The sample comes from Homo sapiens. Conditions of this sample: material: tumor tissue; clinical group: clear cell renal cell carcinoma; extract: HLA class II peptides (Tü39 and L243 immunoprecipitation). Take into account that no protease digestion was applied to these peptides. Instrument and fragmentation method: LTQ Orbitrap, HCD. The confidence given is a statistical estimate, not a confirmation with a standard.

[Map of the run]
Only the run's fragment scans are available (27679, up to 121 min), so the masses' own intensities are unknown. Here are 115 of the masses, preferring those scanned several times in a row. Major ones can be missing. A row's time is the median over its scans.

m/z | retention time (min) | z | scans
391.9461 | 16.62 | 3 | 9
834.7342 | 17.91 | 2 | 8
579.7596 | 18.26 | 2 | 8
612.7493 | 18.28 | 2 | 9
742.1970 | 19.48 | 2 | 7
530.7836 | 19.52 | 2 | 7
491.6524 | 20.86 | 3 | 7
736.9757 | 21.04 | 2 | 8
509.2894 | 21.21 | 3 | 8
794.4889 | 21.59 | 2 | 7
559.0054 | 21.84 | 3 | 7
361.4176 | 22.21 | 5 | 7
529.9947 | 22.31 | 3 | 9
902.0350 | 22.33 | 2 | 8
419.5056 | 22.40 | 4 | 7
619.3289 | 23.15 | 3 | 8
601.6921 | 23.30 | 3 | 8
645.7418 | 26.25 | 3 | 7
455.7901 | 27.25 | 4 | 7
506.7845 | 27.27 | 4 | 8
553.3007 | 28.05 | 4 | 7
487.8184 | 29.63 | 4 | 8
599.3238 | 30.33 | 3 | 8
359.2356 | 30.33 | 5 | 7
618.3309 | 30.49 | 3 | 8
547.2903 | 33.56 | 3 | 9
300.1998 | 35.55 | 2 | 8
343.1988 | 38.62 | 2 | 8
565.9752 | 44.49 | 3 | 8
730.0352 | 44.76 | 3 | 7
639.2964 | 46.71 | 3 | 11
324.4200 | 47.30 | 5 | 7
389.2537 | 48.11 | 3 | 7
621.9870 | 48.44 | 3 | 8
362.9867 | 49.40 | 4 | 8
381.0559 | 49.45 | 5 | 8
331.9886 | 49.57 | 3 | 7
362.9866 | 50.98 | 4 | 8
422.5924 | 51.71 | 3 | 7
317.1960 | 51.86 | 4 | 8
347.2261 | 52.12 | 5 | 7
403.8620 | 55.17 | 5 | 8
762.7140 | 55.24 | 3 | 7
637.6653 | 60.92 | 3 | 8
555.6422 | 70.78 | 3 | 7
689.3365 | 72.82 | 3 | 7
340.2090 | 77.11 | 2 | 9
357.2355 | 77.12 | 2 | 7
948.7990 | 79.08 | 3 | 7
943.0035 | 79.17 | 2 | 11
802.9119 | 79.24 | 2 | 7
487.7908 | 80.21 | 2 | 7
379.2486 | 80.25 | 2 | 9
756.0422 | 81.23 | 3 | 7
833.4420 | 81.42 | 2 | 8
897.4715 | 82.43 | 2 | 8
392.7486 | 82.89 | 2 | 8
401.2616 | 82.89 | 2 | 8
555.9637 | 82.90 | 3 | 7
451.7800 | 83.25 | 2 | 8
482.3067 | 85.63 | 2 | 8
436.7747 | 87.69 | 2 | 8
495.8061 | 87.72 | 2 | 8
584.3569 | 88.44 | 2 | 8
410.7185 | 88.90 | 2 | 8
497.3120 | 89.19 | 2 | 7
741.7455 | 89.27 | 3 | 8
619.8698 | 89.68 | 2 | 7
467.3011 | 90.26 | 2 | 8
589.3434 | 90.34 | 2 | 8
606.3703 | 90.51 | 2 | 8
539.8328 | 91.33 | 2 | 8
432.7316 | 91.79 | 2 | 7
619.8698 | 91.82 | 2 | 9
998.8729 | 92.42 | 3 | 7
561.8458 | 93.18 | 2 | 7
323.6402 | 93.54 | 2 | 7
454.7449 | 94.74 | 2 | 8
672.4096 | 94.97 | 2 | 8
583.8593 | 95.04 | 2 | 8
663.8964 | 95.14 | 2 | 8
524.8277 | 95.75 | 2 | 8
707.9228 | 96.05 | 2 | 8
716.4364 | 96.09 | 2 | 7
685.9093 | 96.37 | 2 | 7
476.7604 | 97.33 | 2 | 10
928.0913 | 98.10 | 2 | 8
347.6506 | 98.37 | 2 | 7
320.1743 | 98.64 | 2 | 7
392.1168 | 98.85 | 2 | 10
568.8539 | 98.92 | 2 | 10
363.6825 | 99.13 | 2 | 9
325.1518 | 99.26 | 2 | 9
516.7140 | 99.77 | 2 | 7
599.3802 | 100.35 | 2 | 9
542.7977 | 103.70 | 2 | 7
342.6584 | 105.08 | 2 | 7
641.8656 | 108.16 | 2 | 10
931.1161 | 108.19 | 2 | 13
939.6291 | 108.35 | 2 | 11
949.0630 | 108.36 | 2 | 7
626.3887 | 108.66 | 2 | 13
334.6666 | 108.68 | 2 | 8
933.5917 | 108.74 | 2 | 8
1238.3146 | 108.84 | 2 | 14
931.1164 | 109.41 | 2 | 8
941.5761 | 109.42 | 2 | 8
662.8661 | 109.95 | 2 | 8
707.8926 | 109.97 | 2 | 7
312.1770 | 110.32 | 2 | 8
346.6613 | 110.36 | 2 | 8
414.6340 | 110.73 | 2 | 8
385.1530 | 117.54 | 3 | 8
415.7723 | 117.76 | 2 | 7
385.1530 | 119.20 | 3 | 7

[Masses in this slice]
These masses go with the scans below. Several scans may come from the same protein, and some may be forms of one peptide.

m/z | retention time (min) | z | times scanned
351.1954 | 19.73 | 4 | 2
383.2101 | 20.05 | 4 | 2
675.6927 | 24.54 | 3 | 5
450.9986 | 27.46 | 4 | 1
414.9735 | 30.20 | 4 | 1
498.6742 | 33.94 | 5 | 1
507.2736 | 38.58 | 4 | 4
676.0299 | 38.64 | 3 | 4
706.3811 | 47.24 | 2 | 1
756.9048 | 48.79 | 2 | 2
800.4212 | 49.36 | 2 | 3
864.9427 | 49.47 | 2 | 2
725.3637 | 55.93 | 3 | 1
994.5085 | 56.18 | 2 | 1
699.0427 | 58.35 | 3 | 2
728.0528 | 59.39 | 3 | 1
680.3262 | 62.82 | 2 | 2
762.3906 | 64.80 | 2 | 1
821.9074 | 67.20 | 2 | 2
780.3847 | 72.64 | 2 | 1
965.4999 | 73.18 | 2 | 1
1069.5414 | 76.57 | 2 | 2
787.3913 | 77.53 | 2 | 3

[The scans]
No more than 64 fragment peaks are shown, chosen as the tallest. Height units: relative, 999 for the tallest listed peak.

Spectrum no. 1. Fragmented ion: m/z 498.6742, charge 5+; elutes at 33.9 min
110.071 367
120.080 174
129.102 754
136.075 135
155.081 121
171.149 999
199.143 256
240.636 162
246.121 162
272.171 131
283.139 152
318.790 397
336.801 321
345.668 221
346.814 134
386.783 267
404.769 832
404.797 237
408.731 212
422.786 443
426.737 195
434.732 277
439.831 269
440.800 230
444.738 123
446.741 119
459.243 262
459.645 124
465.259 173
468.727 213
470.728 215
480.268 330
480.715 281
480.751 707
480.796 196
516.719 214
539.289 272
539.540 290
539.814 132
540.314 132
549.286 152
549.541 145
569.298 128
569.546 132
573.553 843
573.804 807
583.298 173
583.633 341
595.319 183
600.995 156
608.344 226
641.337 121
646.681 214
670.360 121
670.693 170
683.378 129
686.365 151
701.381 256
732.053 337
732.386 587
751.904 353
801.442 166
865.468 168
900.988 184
Fragment matches:
480.27 y4
240.64 y4++
539.81 y10++
608.34 y11++ +H
701.38 y12++ +W
751.90 y13++ +T
801.44 y14++ +V
865.47 y15++ +Q
900.99 y16++ +A
601.00 y16+++
646.68 y17+++ +H
670.36 y18+++ +A
732.05 y20+++ +GQ
199.14 b2 +VV
444.74 b9++
670.69 b19+++
171.15 a2
283.14 PGQ internal
110.07 immonium H
540.31 y10++ isotope
732.39 y20+++ isotope
Possible sequences:
1) VVPGQAHAQVTWHKRGGSLPARH | 0.99
Source protein: Basement membrane-specific heparan sulfate proteoglycan core protein (HSPG2, P98160)

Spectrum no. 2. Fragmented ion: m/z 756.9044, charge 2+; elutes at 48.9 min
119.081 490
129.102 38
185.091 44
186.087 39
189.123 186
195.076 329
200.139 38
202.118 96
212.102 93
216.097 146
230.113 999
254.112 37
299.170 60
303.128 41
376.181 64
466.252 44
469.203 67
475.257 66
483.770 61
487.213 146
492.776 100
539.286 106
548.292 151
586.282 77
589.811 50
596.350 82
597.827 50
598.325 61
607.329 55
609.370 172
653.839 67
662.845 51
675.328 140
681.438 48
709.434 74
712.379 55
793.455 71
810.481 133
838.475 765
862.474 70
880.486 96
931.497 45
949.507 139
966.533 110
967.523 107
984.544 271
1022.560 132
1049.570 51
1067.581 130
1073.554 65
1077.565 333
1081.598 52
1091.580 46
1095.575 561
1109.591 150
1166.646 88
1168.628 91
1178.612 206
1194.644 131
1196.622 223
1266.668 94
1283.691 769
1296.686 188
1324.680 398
Fragment matches:
189.12 y2 +VA
675.33 y7
1073.55 y10 +RIE
1283.69 y12 +PI
230.11 b2 +TQ
596.35 b5 +PIR
709.43 b6 +I
838.48 b7 +E
1022.56 b9 +PS
1109.59 b10 +S
1196.62 b11 +S
1324.68 b12 +Q
662.85 b12++
712.38 b13++ +V
1168.63 y11-H2O
1266.67 y12-NH3
212.10 b2-H2O
1091.58 b10-H2O
1178.61 b11-H2O
589.81 b11-H2O++
653.84 b12-H2O++
202.12 a2
299.17 a3
681.44 a6
810.48 a7
1081.60 a10
1296.69 a12
185.09 PS internal
216.10 SQ internal
303.13 SSQ internal
487.21 PSSSQ internal
586.28 PSSSQV internal
609.37 PIRIE internal
Possible sequences:
1) TQPIRIEPSSSQVA | 0.99
Source protein: Basement membrane-specific heparan sulfate proteoglycan core protein (HSPG2, P98160)

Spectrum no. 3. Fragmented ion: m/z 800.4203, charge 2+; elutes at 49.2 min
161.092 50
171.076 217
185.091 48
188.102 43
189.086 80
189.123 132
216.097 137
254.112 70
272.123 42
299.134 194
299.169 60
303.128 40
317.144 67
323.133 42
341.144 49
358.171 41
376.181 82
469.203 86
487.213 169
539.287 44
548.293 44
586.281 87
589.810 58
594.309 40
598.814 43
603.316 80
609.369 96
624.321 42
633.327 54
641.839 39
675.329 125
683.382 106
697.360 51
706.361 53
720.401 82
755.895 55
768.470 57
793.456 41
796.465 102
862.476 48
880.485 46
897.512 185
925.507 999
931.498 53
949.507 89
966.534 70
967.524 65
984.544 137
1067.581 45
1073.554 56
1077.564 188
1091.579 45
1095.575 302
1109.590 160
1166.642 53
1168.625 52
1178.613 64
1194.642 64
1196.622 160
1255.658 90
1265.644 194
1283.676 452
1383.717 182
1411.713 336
Against scan 2, this peptide measures about 87.03 Da heavier. Shared peaks include that scan's y2, y7 and y10. Shifted by that mass: scan 2's b2 to 317.14 (b3 here), b5 to 683.38 (b6 here), b6 to 796.47 (b7 here), b7 to 925.51 (b8 here), b9 to 1109.59 (b10 here).
Fragment matches:
189.12 y2 +VA
675.33 y7
1073.55 y10 +RIE
189.09 b2 +ST
317.14 b3 +Q
683.38 b6 +PIR
796.47 b7 +I
925.51 b8 +E
1109.59 b10 +PS
1196.62 b11 +S
598.81 b11++
1411.71 b13 +SQ
706.36 b13++
755.90 b14++ +V
299.17 y3-H2O
1168.63 y11-H2O
171.08 b2-H2O
299.13 b3-H2O
1091.58 b10-H2O
1178.61 b11-H2O
589.81 b11-H2O++
1265.64 b12-H2O
633.33 b12-H2O++
697.36 b13-H2O++
161.09 a2
768.47 a7
897.51 a8
1383.72 a13
185.09 PS internal
188.10 SQ-CO internal
216.10 SQ internal
254.11 PSS-H2O internal
272.12 PSS internal
303.13 SSQ internal
487.21 PSSSQ internal
586.28 PSSSQV internal
609.37 PIRIE internal
Possible sequences:
1) STQPIRIEPSSSQVA | 0.99
Source protein: Basement membrane-specific heparan sulfate proteoglycan core protein (HSPG2, P98160)

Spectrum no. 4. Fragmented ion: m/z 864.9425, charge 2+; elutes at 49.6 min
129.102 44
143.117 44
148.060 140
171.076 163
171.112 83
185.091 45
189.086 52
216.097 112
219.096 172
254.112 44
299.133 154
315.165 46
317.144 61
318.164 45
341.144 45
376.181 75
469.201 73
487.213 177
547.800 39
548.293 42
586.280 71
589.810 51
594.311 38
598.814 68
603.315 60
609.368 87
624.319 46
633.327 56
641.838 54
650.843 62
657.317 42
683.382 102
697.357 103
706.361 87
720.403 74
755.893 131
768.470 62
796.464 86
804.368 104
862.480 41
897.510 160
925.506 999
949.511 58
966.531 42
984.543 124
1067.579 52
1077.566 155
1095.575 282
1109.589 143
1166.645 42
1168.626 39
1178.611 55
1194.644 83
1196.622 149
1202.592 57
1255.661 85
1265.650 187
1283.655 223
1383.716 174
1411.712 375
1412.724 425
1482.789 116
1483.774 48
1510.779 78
Against scan 3, the neutral mass is about 129.04 Da heavier. Recurring here: that scan's b7, b8, b10, b11, b11++, b13, b13++ and b14++. Moved by the same mass: that scan's y2 to 318.16 (y3 here), y7 to 804.37 (y8 here), y10 to 1202.59 (y11 here).
Fragment matches:
148.06 y1 +E
219.10 y2 +A
318.16 y3 +V
804.37 y8
1202.59 y11 +RIE
1412.72 y13 +PI
189.09 b2 +ST
317.14 b3 +Q
683.38 b6 +PIR
796.46 b7 +I
925.51 b8 +E
1109.59 b10 +PS
1196.62 b11 +S
598.81 b11++
1283.66 b12 +S
1411.71 b13 +Q
706.36 b13++
1510.78 b14 +V
755.89 b14++
171.08 b2-H2O
299.13 b3-H2O
1178.61 b11-H2O
589.81 b11-H2O++
1265.65 b12-H2O
633.33 b12-H2O++
697.36 b13-H2O++
768.47 a7
897.51 a8
1168.63 a11
1255.66 a12
1383.72 a13
1482.79 a14
143.12 VA-CO internal
171.11 VA internal
185.09 PS internal
216.10 SQ internal
315.17 SQV internal
487.21 PSSSQ internal
586.28 PSSSQV internal
609.37 PIRIE internal
Possible sequences:
1) STQPIRIEPSSSQVAE | 0.99
Source protein: Basement membrane-specific heparan sulfate proteoglycan core protein (HSPG2, P98160)

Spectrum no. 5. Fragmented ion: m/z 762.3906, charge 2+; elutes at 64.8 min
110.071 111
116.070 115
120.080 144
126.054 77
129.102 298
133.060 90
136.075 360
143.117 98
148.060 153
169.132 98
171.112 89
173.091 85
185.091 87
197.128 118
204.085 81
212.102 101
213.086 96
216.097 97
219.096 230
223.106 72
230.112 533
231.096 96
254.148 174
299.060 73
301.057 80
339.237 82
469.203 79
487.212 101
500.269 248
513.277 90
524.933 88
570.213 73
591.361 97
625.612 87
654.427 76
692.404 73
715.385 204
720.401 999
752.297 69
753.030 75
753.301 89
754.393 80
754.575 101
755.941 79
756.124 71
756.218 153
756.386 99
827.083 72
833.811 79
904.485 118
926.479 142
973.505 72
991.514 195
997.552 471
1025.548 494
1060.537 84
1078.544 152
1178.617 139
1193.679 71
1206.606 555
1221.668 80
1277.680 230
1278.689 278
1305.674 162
Compared with scan 4, the neutral mass is about 205.10 Da lighter. The peaks in common include scan 4's y1 and y2. Moved by the same mass: scan 4's b7 to 591.36 (b5 here), b8 to 720.40 (b6 here), b10 to 904.49 (b8 here), b11 to 991.51 (b9 here), b12 to 1078.54 (b10 here).
Fragment matches:
148.06 y1 +E
219.10 y2 +A
591.36 b5
720.40 b6 +E
904.49 b8 +PS
991.51 b9 +S
1078.54 b10 +S
1206.61 b11 +Q
1305.67 b12 +V
973.51 b9-H2O
1060.54 b10-H2O
692.40 a6
1178.62 a11
1277.68 a12
487.21 PSSSQ internal
1278.69 a12 isotope
Possible sequences:
1) [-17.0265]-QPIRIEPSSSQVAE | 0.99
Source protein: Basement membrane-specific heparan sulfate proteoglycan core protein (HSPG2, P98160)

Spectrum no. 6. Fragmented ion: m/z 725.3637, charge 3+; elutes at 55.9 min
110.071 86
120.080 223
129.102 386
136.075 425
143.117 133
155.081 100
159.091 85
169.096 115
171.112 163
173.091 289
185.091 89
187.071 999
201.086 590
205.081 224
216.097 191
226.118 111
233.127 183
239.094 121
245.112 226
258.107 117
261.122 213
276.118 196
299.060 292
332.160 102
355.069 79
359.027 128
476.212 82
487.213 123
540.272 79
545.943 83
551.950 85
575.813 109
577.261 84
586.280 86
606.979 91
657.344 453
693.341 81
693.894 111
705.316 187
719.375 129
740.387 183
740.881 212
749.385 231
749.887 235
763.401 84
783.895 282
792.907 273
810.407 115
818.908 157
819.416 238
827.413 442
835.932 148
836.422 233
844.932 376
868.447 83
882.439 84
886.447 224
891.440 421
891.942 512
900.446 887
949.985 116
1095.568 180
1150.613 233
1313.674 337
Fragment matches:
205.08 y2 +EG
276.12 y3 +A
261.12 b2 +YP
332.16 b3 +A
476.21 b5 +GS
577.26 b6 +T
705.32 b7 +Q
1313.67 b12
657.34 b12++
749.39 b14++ +PS
792.91 b15++ +S
836.42 b16++ +S
900.45 b17++ +Q
949.99 b18++ +V
187.07 y2-H2O
258.11 y3-H2O
740.39 b14-H2O++
740.88 b14-NH3++
783.90 b15-H2O++
827.41 b16-H2O++
891.44 b17-H2O++
891.94 b17-NH3++
233.13 a2
143.12 VA-CO internal
169.10 PA internal
171.11 VA internal
173.09 AE-CO internal
185.09 PS internal
201.09 AE internal
216.10 SQ internal
226.12 QP internal
487.21 PSSSQ internal
586.28 PSSSQV internal
136.08 immonium Y
749.89 b14++ isotope
Possible sequences:
1) YPAGSTQPIRIEPSSSQVAEG | 0.99
Source protein: Basement membrane-specific heparan sulfate proteoglycan core protein (HSPG2, P98160)

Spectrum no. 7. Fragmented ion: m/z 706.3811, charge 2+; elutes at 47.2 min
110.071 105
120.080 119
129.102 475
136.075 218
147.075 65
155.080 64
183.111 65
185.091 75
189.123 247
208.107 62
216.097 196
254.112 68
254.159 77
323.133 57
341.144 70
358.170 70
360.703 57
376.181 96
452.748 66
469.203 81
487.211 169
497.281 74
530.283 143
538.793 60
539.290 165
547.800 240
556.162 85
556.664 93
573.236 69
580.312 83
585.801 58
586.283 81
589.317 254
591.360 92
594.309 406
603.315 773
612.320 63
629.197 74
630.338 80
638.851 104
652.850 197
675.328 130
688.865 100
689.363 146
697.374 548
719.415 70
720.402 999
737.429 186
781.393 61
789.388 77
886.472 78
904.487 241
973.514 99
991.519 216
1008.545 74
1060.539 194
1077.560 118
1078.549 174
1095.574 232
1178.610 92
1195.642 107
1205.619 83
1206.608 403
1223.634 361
Compared with scan 2, the neutral mass is about 101.05 Da lighter. The peaks in common include that scan's y2 and y7. Moved by the same mass, divided by the ion's charge: scan 2's b7 to 737.43 (b6 here), b10 to 1008.55 (b9 here), b11 to 1095.57 (b10 here), b12 to 1223.63 (b11 here), b12++ to 612.32 (b11++ here).
Fragment matches:
189.12 y2 +VA
675.33 y7
737.43 b6
1008.55 b9 +PSS
1095.57 b10 +S
1223.63 b11 +Q
612.32 b11++
208.11 b2-H2O
591.36 b5-NH3
719.42 b6-H2O
720.40 b6-NH3
360.70 b6-NH3++
904.49 b8-NH3
452.75 b8-NH3++
991.52 b9-NH3
1077.56 b10-H2O
1078.55 b10-NH3
539.29 b10-H2O++
1205.62 b11-H2O
1206.61 b11-NH3
603.32 b11-H2O++
652.85 b12-H2O++
1195.64 a11
697.37 prec-H2O++
185.09 PS internal
216.10 SQ internal
487.21 PSSSQ internal
586.28 PSSSQV internal
Possible sequences:
1) QPIRIEPSSSQVA | 0.90
Source protein: Basement membrane-specific heparan sulfate proteoglycan core protein (HSPG2, P98160)

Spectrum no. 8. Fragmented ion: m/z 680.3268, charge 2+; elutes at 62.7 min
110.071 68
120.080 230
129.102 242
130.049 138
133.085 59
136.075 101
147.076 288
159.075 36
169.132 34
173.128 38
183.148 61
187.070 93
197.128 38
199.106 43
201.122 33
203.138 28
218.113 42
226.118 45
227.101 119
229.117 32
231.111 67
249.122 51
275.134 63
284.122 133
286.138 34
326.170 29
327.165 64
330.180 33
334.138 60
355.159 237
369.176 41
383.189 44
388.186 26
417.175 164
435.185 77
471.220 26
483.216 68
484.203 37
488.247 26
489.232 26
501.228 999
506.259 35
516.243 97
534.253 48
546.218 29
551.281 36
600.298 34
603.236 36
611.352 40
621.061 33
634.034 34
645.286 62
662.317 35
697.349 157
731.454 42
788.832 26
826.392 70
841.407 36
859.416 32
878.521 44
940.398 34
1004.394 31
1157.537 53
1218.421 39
Fragment matches:
147.08 y1 +Q
218.11 y2 +A
275.13 y3 +G
501.23 y5 +PE
600.30 y6 +V
697.35 y7 +P
826.39 y8 +E
187.07 b2 +GE
334.14 b3 +F
435.19 b4 +T
534.25 b5 +V
859.42 b8 +EPV
130.05 y1-NH3
483.22 y5-H2O
484.20 y5-NH3
417.18 b4-H2O
516.24 b5-H2O
645.29 b6-H2O
841.41 b8-H2O
159.08 a2
506.26 a5
169.13 PV-CO internal
173.13 TV-CO internal
197.13 PV internal
199.11 EP-CO internal
201.12 TV internal
227.10 EP internal
229.12 VE internal
231.11 FT-H2O internal
249.12 FT internal
284.12 PEG internal
326.17 VEP internal
355.16 PEGA internal
383.19 VPEG internal
551.28 PVPEGA internal
120.08 immonium F
Possible sequences:
1) GEFTVEPVPEGAQ | 0.99
Source protein: Basement membrane-specific heparan sulfate proteoglycan core protein (HSPG2, P98160)

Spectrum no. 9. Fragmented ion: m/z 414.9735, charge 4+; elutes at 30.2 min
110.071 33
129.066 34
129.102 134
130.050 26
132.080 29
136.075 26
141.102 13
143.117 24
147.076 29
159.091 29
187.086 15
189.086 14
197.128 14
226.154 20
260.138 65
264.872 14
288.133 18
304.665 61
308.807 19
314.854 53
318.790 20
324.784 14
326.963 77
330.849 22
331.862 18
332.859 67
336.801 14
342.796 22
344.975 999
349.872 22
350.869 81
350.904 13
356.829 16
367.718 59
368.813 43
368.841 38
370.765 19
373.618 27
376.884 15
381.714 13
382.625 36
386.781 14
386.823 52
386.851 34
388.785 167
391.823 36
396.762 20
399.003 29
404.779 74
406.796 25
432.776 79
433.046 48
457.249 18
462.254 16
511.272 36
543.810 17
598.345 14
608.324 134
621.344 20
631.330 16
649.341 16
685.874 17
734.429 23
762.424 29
Fragment matches:
147.08 y1 +Q
511.27 y4 +ARH
608.32 y5 +P
304.67 y5++
457.25 y12+++
288.13 b2 +TW
129.07 y1-H2O
130.05 y1-NH3
260.14 a2
110.07 immonium H
136.08 immonium Y
159.09 immonium W
Possible sequences:
1) TWYKRGGSLPARHQ | 0.90
Source protein: Basement membrane-specific heparan sulfate proteoglycan core protein (HSPG2, P98160)

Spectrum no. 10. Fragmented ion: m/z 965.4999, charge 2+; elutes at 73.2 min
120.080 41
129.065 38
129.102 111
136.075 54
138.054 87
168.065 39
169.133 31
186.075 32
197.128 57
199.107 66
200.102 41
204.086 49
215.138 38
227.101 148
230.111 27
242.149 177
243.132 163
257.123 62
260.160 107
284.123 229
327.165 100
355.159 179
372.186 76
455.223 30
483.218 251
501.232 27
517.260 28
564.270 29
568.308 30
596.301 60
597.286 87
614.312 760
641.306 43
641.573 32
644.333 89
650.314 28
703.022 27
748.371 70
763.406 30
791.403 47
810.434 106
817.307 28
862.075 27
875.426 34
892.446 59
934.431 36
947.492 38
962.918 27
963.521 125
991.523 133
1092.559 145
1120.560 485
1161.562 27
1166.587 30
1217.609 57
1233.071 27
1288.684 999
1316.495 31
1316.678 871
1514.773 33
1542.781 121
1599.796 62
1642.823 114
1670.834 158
Fragment matches:
260.16 y2 +QL
517.26 y5 +EGA
614.31 y6 +P
810.43 y8 +PV
644.33 b6
791.40 b7 +F
892.45 b8 +T
991.52 b9 +V
1120.56 b10 +E
1217.61 b11 +P
1316.68 b12 +V
1542.78 b14 +PE
1599.80 b15 +G
1670.83 b16 +A
242.15 y2-H2O
243.13 y2-NH3
596.30 y6-H2O
597.29 y6-NH3
875.43 b8-NH3
763.41 a7
963.52 a9
1092.56 a10
1288.68 a12
1514.77 a14
129.07 GA internal
169.13 PV-CO internal
197.13 PV internal
199.11 EP-CO internal
200.10 AQ internal
215.14 LT internal
227.10 EP internal
257.12 GAQ internal
284.12 PEG internal
355.16 PEGA internal
483.22 PEGAQ internal
120.08 immonium F
Possible sequences:
1) SRLTGEFTVEPVPEGAQL | 0.99
Source protein: Basement membrane-specific heparan sulfate proteoglycan core protein (HSPG2, P98160)

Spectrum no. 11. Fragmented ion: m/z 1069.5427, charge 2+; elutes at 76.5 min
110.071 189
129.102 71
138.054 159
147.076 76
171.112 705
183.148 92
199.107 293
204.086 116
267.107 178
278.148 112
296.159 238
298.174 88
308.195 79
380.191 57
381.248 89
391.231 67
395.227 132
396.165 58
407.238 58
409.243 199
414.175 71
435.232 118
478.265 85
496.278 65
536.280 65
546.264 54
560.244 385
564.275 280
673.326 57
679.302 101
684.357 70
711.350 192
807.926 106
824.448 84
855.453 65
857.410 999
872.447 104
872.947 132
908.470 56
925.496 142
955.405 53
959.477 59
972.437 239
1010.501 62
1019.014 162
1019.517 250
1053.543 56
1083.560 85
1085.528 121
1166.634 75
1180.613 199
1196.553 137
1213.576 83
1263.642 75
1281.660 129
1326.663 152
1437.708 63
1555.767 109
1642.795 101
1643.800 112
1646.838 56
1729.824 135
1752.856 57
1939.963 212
Fragment matches:
147.08 y1 +Q
560.24 y4 +HEF
673.33 y5 +L
857.41 y7 +PS
972.44 y8 +D
1085.53 y9 +I
1213.58 y10 +Q
1326.66 y11 +L
1555.77 y13 +TQ
1642.80 y14 +S
1729.82 y15 +S
1939.96 y17 +PL
1019.01 y18++ +P
199.11 b2 +TP
296.16 b3 +P
409.24 b4 +L
496.28 b5 +S
684.36 b7 +ST
925.50 b9 +QL
1053.54 b10 +Q
1166.63 b11 +I
1281.66 b12 +D
955.41 y8-NH3
1196.55 y10-NH3
1010.50 y18-NH3++
278.15 b3-H2O
391.23 b4-H2O
478.27 b5-H2O
908.47 b9-NH3
1263.64 b12-H2O
171.11 a2
381.25 a4
267.11 HE internal
298.17 PLS internal
308.20 PPL internal
380.19 LHE internal
395.23 PPLS internal
396.17 HEF-H2O internal
414.18 HEF internal
435.23 PSLH internal
564.28 PSLHE internal
110.07 immonium H
1019.52 y18++ isotope
1643.80 y14 isotope
Possible sequences:
1) TPPLSSTQLQIDPSLHEFQ | 0.99
Source protein: Basement membrane-specific heparan sulfate proteoglycan core protein (HSPG2, P98160)

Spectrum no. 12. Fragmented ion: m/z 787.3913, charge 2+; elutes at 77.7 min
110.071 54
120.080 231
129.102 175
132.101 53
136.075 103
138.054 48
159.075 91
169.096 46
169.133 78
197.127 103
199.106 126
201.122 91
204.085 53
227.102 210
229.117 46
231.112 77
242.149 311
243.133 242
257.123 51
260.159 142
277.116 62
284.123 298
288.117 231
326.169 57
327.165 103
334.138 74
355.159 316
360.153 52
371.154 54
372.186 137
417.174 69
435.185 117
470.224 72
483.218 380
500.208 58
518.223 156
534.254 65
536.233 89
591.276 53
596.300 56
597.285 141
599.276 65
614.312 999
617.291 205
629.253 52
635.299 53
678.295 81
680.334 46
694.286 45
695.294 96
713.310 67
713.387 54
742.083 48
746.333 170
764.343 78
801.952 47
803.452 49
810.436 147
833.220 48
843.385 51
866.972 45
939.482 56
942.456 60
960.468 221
Against scan 10, this peptide measures about 356.22 Da lighter. Recurring here: scan 10's y2, y6 and y8. Moved by the same mass: that scan's b6 to 288.12 (b3 here), b7 to 435.19 (b4 here), b8 to 536.23 (b5 here), b9 to 635.30 (b6 here), b10 to 764.34 (b7 here).
Fragment matches:
132.10 y1 +L
260.16 y2 +Q
614.31 y6
713.39 y7 +V
810.44 y8 +P
939.48 y9 +E
159.08 b2 +TG
288.12 b3 +E
435.19 b4 +F
536.23 b5 +T
635.30 b6 +V
764.34 b7 +E
960.47 b9 +PV
242.15 y2-H2O
243.13 y2-NH3
596.30 y6-H2O
597.29 y6-NH3
417.17 b4-H2O
518.22 b5-H2O
617.29 b6-H2O
746.33 b7-H2O
843.39 b8-H2O
942.46 b9-H2O
169.13 PV-CO internal
197.13 PV internal
199.11 EP-CO internal
201.12 TV internal
227.10 EP internal
229.12 VE internal
257.12 GAQ internal
277.12 EF internal
284.12 PEG internal
326.17 VEP internal
334.14 GEF internal
355.16 PEGA internal
483.22 PEGAQ internal
120.08 immonium F
Possible sequences:
1) TGEFTVEPVPEGAQL | 0.99
Source protein: Basement membrane-specific heparan sulfate proteoglycan core protein (HSPG2, P98160)

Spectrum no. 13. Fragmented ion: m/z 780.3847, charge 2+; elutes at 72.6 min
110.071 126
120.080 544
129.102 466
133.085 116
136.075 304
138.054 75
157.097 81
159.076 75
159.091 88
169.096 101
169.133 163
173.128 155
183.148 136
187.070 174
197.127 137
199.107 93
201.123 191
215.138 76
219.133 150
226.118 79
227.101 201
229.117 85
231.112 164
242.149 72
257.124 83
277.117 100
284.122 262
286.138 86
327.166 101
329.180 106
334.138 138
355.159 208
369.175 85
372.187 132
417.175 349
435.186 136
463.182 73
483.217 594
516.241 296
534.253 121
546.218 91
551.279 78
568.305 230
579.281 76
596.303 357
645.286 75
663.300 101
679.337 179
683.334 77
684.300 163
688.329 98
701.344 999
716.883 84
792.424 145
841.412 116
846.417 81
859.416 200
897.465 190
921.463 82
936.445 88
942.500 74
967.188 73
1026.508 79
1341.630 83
Relative to scan 8, this peptide measures about 200.12 Da heavier. Recurring here: scan 8's b2, b3, b4, b5 and b8. Shifted by that mass: scan 8's y5 to 701.34 (y7 here), y7 to 897.47 (y9 here), y8 to 1026.51 (y10 here).
Fragment matches:
219.13 y2 +LS
701.34 y7
897.47 y9 +PV
1026.51 y10 +E
187.07 b2 +GE
334.14 b3 +F
435.19 b4 +T
534.25 b5 +V
663.30 b6 +E
859.42 b8 +PV
1341.63 b13
201.12 y2-H2O
329.18 y3-H2O
683.33 y7-H2O
417.18 b4-H2O
516.24 b5-H2O
645.29 b6-H2O
841.41 b8-H2O
159.08 a2
257.12 GAQ internal
284.12 PEG internal
355.16 PEGA internal
483.22 PEGAQ internal
551.28 PVPEGA internal
596.30 PEGAQL internal
120.08 immonium F
Possible sequences:
1) GEFTVEPVPEGAQLS | 0.99
Source protein: Basement membrane-specific heparan sulfate proteoglycan core protein (HSPG2, P98160)

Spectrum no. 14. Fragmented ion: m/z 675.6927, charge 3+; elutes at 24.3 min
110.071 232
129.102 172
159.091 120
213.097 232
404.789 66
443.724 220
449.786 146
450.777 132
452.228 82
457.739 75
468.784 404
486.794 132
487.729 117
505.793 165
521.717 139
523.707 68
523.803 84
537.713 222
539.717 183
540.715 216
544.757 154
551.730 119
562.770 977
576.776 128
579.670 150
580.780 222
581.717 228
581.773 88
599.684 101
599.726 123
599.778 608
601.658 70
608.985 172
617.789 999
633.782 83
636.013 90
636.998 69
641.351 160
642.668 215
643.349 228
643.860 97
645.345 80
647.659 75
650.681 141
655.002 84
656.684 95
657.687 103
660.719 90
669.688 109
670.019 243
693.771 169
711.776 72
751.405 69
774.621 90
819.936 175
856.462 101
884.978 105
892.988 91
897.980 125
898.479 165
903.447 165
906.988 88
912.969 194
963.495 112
Fragment matches:
213.10 y2 +HG
903.45 y8
452.23 y8++
751.41 y14++
819.94 y15++ +H
912.97 y16++ +W
608.99 y16+++
963.50 y17++ +T
642.67 y17+++
856.46 b15++
906.99 b16++ +T
897.98 b16-H2O++
898.48 b16-NH3++
669.69 prec-H2O+++
670.02 prec-NH3+++
110.07 immonium H
159.09 immonium W
Possible sequences:
1) VTWHKRGGSLPARHQTHG | 0.90
Source protein: Basement membrane-specific heparan sulfate proteoglycan core protein (HSPG2, P98160)

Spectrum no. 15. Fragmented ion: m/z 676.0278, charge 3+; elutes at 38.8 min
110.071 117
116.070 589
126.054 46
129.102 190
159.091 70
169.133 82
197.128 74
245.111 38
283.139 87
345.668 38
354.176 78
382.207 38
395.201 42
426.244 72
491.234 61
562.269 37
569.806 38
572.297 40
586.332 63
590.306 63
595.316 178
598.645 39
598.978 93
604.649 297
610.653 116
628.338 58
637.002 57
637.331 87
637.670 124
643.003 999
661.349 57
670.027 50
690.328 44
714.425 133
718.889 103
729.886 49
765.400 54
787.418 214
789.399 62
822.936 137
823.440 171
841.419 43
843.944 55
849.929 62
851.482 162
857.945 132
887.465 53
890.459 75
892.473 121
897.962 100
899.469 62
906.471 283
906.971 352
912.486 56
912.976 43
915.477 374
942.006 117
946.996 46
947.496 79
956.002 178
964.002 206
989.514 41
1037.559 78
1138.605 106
Fragment matches:
116.07 y1 +P
586.33 y6
714.43 y7 +K
851.48 y8 +H
426.24 y8++
1037.56 y9 +W
1138.61 y10 +T
569.81 y10++
718.89 y13++ +AQV
787.42 y14++ +H
822.94 y15++ +A
915.48 y17++ +GQ
610.65 y17+++
964.00 y18++ +P
643.00 y18+++
197.13 b2 +VP
382.21 b4 +GQ
590.31 b6 +AH
789.40 b8 +AQ
395.20 b8++
989.51 b10 +VT
899.47 b17++
956.00 b18++ +L
906.47 y17-H2O++
906.97 y17-NH3++
572.30 b6-H2O
890.46 b17-H2O++
947.00 b18-H2O++
947.50 b18-NH3++
169.13 a2
670.03 prec-H2O+++
283.14 PGQ internal
354.18 PGQA internal
491.23 PGQAH internal
562.27 PGQAHA internal
110.07 immonium H
159.09 immonium W
823.44 y15++ isotope
Possible sequences:
1) VPGQAHAQVTWHKRGGSLP | 0.99
Source protein: Basement membrane-specific heparan sulfate proteoglycan core protein (HSPG2, P98160)

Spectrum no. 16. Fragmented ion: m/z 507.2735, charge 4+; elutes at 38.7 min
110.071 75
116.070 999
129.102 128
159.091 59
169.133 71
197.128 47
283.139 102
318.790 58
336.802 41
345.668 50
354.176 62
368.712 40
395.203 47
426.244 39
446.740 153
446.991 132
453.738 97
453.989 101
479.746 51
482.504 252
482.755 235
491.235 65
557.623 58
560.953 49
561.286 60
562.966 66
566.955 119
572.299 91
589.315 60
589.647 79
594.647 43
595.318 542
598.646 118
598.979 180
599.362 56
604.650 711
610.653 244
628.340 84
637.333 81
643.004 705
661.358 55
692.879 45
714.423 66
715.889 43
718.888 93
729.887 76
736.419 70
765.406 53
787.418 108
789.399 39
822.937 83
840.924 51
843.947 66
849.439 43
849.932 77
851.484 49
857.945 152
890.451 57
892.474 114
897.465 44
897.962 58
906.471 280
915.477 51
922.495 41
The same neutral mass as scan 15, at another charge and at about the same time. Shared peaks include that scan's y8, y8++, y13++, y14++, y15++, y17++, y17+++ and y18+++.
Fragment matches:
116.07 y1 +P
714.42 y7
851.48 y8 +H
426.24 y8++
718.89 y13++
787.42 y14++ +H
822.94 y15++ +A
915.48 y17++ +GQ
610.65 y17+++
643.00 y18+++ +P
482.50 y18++++
197.13 b2 +VP
789.40 b8
395.20 b8++
906.47 y17-H2O++
890.45 b17-H2O++
169.13 a2
283.14 PGQ internal
354.18 PGQA internal
491.24 PGQAH internal
110.07 immonium H
159.09 immonium W
482.76 y18++++ isotope
Possible sequences:
1) VPGQAHAQVTWHKRGGSLP | 0.99
Source protein: Basement membrane-specific heparan sulfate proteoglycan core protein (HSPG2, P98160)

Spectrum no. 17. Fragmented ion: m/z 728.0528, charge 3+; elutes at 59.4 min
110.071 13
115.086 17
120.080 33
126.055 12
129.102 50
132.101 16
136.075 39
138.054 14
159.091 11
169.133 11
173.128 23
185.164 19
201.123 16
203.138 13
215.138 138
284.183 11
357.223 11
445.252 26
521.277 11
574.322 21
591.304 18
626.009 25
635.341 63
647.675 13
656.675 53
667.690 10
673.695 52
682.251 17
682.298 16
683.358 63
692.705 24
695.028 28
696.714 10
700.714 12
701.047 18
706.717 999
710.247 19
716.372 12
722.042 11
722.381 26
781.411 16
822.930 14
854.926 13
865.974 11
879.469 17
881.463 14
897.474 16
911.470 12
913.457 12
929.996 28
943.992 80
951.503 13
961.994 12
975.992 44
Fragment matches:
215.14 y2 +PV
913.46 y15++
201.12 b2 +SL
357.22 b3 +R
445.25 b7++
591.30 b9++ +YE
683.36 b11++ +LA
822.93 y14-H2O++
881.46 y15-CH4SO++
716.37 b6-NH3
781.41 b13-NH3++
854.93 b14-NH3++
911.47 b15-NH3++
975.99 b16-NH3++
173.13 a2
706.72 prec-CH4SO+++
722.04 prec-H2O+++
722.38 prec-NH3+++
136.08 immonium Y
Possible sequences:
1) SLRYNVRYELARGM[+15.9949]LEPV | 0.90
Source protein: Basement membrane-specific heparan sulfate proteoglycan core protein (HSPG2, P98160)

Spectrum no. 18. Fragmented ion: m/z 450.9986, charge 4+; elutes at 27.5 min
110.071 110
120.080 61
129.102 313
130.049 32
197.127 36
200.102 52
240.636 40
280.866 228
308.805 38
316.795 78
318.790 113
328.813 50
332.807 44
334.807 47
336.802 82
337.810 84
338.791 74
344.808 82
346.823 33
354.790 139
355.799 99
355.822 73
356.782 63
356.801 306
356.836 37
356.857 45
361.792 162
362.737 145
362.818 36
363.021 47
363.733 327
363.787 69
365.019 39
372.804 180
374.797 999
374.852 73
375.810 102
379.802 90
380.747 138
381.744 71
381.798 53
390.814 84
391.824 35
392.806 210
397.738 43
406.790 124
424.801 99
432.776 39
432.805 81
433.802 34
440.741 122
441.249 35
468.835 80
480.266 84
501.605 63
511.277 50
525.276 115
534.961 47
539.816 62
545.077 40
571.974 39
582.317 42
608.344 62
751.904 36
Against scan 1, this peptide measures about 688.37 Da lighter. Recurring here: scan 1's y4, y4++, y10++, y11++ and y13++.
Fragment matches:
480.27 y4
240.64 y4++
539.82 y10++
608.34 y11++ +H
751.90 y13++ +TW
501.61 y13+++
200.10 b2 +AQ
110.07 immonium H
Possible sequences:
1) AQVTWHKRGGSLPARH | 0.90
Source protein: Basement membrane-specific heparan sulfate proteoglycan core protein (HSPG2, P98160)

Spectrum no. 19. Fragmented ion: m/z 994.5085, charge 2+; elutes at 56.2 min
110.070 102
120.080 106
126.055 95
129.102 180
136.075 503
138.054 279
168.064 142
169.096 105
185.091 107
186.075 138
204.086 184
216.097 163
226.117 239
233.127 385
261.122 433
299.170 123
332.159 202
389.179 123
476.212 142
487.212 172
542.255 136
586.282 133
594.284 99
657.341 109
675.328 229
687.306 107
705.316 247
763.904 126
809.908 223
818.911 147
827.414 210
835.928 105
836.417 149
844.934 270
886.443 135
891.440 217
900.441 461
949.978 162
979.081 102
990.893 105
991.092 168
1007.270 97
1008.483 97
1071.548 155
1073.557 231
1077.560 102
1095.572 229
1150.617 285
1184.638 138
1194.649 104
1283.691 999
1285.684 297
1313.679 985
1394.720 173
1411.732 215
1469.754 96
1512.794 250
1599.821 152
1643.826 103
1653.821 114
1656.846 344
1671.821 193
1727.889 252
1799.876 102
Relative to scan 6, this peptide measures about 186.07 Da lighter. The peaks in common include that scan's b3, b5, b7, b12, b12++, b16++, b17++ and b18++.
Fragment matches:
675.33 y7
1073.56 y10 +RIE
1283.69 y12 +PI
1411.73 y13 +Q
1512.79 y14 +T
1599.82 y15 +S
1656.85 y16 +G
1727.89 y17 +A
261.12 b2 +YP
332.16 b3 +A
389.18 b4 +G
476.21 b5 +S
705.32 b7 +TQ
1071.55 b10 +PIR
1184.64 b11 +I
1313.68 b12 +E
657.34 b12++
1671.82 b16
836.42 b16++
1799.88 b17 +Q
900.44 b17++
949.98 b18++ +V
299.17 y3-H2O
1394.72 y13-NH3
687.31 b7-H2O
1653.82 b16-H2O
827.41 b16-H2O++
891.44 b17-H2O++
233.13 a2
1285.68 a12
1643.83 a16
169.10 PA internal
185.09 PS internal
216.10 SQ internal
226.12 QP internal
487.21 PSSSQ internal
542.26 PAGSTQ internal
586.28 PSSSQV internal
136.08 immonium Y
Possible sequences:
1) YPAGSTQPIRIEPSSSQVA | 0.99
Source protein: Basement membrane-specific heparan sulfate proteoglycan core protein (HSPG2, P98160)

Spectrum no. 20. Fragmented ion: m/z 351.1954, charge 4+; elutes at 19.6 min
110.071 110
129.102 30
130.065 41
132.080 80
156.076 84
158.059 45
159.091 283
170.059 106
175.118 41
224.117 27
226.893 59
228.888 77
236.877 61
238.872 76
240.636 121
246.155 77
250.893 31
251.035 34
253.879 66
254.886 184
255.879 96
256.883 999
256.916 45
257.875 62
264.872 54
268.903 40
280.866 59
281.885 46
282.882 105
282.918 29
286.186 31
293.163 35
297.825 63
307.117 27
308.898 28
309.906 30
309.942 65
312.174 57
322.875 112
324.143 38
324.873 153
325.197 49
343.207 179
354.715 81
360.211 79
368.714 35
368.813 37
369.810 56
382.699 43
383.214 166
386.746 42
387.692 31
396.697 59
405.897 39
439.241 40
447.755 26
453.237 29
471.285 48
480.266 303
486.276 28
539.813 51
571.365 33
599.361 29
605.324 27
Against scan 18, the neutral mass is about 399.21 Da lighter. Shared peaks include scan 18's y4, y4++ and y10++.
Fragment matches:
156.08 y1 +H
312.17 y2 +R
383.21 y3 +A
480.27 y4 +P
240.64 y4++
539.81 y10++
360.21 y10+++
405.90 y11+++ +H
324.14 b2 +WH
396.70 b7-NH3++
453.24 b8-NH3++
325.20 PAR internal
110.07 immonium H
159.09 immonium W
Possible sequences:
1) WHKRGGSLPARH | 0.99
Source protein: Basement membrane-specific heparan sulfate proteoglycan core protein (HSPG2, P98160)

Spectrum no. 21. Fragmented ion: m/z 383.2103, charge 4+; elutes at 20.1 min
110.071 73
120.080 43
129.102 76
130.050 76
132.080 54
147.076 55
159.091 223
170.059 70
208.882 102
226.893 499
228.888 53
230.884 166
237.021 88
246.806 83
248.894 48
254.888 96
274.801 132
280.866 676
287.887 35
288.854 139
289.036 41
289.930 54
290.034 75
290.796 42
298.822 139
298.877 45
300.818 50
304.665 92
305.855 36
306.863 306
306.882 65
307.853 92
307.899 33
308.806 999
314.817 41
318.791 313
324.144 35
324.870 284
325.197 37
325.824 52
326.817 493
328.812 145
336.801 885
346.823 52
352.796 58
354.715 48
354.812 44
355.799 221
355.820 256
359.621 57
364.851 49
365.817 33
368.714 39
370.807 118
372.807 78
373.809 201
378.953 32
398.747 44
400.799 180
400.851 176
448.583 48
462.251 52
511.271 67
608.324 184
Against scan 20, the neutral mass is about 128.06 Da heavier. The peaks in common include that scan's b2. Moved by the same mass, divided by the ion's charge: scan 20's y3 to 511.27 (y4 here), y4 to 608.32 (y5 here), y4++ to 304.67 (y5++ here), y11+++ to 448.58 (y12+++ here).
Fragment matches:
147.08 y1 +Q
511.27 y4 +ARH
608.32 y5 +P
304.67 y5++
448.58 y12+++
324.14 b2 +WH
130.05 y1-NH3
378.95 prec-NH3++++
110.07 immonium H
159.09 immonium W
Possible sequences:
1) WHKRGGSLPARHQ | 0.90
Source protein: Basement membrane-specific heparan sulfate proteoglycan core protein (HSPG2, P98160)

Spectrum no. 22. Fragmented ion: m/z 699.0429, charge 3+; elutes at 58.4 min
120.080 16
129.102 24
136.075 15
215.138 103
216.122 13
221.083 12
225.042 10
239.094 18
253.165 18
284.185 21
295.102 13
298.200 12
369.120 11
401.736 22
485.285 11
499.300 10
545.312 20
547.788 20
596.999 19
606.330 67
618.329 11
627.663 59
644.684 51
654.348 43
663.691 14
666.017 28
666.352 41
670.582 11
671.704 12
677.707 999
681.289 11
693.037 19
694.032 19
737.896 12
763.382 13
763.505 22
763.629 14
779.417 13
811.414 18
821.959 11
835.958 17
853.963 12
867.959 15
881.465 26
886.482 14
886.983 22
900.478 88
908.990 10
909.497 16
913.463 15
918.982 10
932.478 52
Against scan 17, the neutral mass is about 87.03 Da lighter. The peaks in common include scan 17's y2 and y15++. Moved by the same mass, divided by the ion's charge: scan 17's b7++ to 401.74 (b6++ here), b9++ to 547.79 (b8++ here).
Fragment matches:
215.14 y2 +PV
913.46 y15++
401.74 b6++
547.79 b8++ +YE
881.47 y15-CH4SO++
253.17 b2-NH3
737.90 b12-NH3++
811.41 b13-NH3++
867.96 b14-NH3++
932.48 b15-NH3++
677.71 prec-CH4SO+++
693.04 prec-H2O+++
136.08 immonium Y
Possible sequences:
1) LRYNVRYELARGM[+15.9949]LEPV | 0.90
Source protein: Basement membrane-specific heparan sulfate proteoglycan core protein (HSPG2, P98160)

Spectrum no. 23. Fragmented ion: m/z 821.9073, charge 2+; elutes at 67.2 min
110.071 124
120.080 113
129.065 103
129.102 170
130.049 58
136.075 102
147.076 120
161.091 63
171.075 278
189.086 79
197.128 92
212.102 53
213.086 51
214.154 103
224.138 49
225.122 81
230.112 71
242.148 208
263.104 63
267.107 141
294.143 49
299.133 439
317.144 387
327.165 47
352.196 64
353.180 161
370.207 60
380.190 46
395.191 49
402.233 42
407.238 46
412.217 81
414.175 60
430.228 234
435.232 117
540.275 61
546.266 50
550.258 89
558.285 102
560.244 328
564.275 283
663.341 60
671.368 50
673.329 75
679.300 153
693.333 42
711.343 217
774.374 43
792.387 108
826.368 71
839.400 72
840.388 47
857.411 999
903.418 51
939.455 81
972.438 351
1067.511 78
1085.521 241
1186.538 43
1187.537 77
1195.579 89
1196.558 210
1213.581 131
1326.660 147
Against scan 11, this peptide measures about 495.27 Da lighter. The peaks in common include scan 11's y1, y4, y5, y7, y8, y9, y10 and y11. Shifted by that mass: scan 11's b7 to 189.09 (b2 here), b9 to 430.23 (b4 here), b10 to 558.29 (b5 here), b11 to 671.37 (b6 here).
Fragment matches:
147.08 y1 +Q
294.14 y2 +F
560.24 y4 +HE
673.33 y5 +L
857.41 y7 +PS
972.44 y8 +D
1085.52 y9 +I
1213.58 y10 +Q
1326.66 y11 +L
189.09 b2 +ST
317.14 b3 +Q
430.23 b4 +L
558.29 b5 +Q
671.37 b6 +I
129.07 y1-H2O
130.05 y1-NH3
839.40 y7-H2O
840.39 y7-NH3
1067.51 y9-H2O
1195.58 y10-H2O
1196.56 y10-NH3
171.08 b2-H2O
299.13 b3-H2O
412.22 b4-H2O
540.28 b5-H2O
161.09 a2
402.23 a4
212.10 TQ-H2O internal
213.09 DP internal
214.15 QL-CO internal
230.11 TQ internal
242.15 QL internal
267.11 HE internal
370.21 QLQ internal
380.19 LHE internal
414.18 HEF internal
435.23 PSLH internal
564.28 PSLHE internal
711.34 PSLHEF internal
110.07 immonium H
120.08 immonium F
Possible sequences:
1) STQLQIDPSLHEFQ | 0.99
Source protein: Basement membrane-specific heparan sulfate proteoglycan core protein (HSPG2, P98160)

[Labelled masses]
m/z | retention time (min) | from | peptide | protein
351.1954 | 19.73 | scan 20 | WHKRGGSLPARH | HSPG2
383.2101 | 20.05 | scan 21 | WHKRGGSLPARHQ | HSPG2
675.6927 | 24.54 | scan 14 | VTWHKRGGSLPARHQTHG | HSPG2
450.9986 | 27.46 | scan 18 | AQVTWHKRGGSLPARH | HSPG2
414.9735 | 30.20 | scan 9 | TWYKRGGSLPARHQ | HSPG2
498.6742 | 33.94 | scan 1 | VVPGQAHAQVTWHKRGGSLPARH | HSPG2
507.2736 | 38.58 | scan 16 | VPGQAHAQVTWHKRGGSLP | HSPG2
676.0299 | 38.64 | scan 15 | VPGQAHAQVTWHKRGGSLP | HSPG2
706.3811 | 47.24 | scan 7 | QPIRIEPSSSQVA | HSPG2
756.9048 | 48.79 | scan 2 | TQPIRIEPSSSQVA | HSPG2
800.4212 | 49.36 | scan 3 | STQPIRIEPSSSQVA | HSPG2
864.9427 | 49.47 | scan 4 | STQPIRIEPSSSQVAE | HSPG2
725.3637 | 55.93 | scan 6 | YPAGSTQPIRIEPSSSQVAEG | HSPG2
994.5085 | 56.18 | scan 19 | YPAGSTQPIRIEPSSSQVA | HSPG2
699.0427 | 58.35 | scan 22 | LRYNVRYELARGM[+15.9949]LEPV | HSPG2
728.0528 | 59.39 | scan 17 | SLRYNVRYELARGM[+15.9949]LEPV | HSPG2
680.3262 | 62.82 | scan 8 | GEFTVEPVPEGAQ | HSPG2
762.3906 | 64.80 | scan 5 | [-17.0265]-QPIRIEPSSSQVAE | HSPG2
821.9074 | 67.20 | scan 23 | STQLQIDPSLHEFQ | HSPG2
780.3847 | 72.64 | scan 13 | GEFTVEPVPEGAQLS | HSPG2
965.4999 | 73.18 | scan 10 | SRLTGEFTVEPVPEGAQL | HSPG2
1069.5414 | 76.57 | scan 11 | TPPLSSTQLQIDPSLHEFQ | HSPG2
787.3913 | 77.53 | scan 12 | TGEFTVEPVPEGAQL | HSPG2

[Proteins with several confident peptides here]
- Scans 1, 2, 3, 4, 5, 6, 7, 8, 9, 10, 11, 12, 13, 14, 15, 16, 17, 18, 19, 20, 21, 22 and 23: 22 peptides of Basement membrane-specific heparan sulfate proteoglycan core protein (HSPG2, P98160). These scans cover residues 563-581, 613-630, 1365-1383, 2174-2200, 2277-2290 and 2335-2355 of its 4391 residues.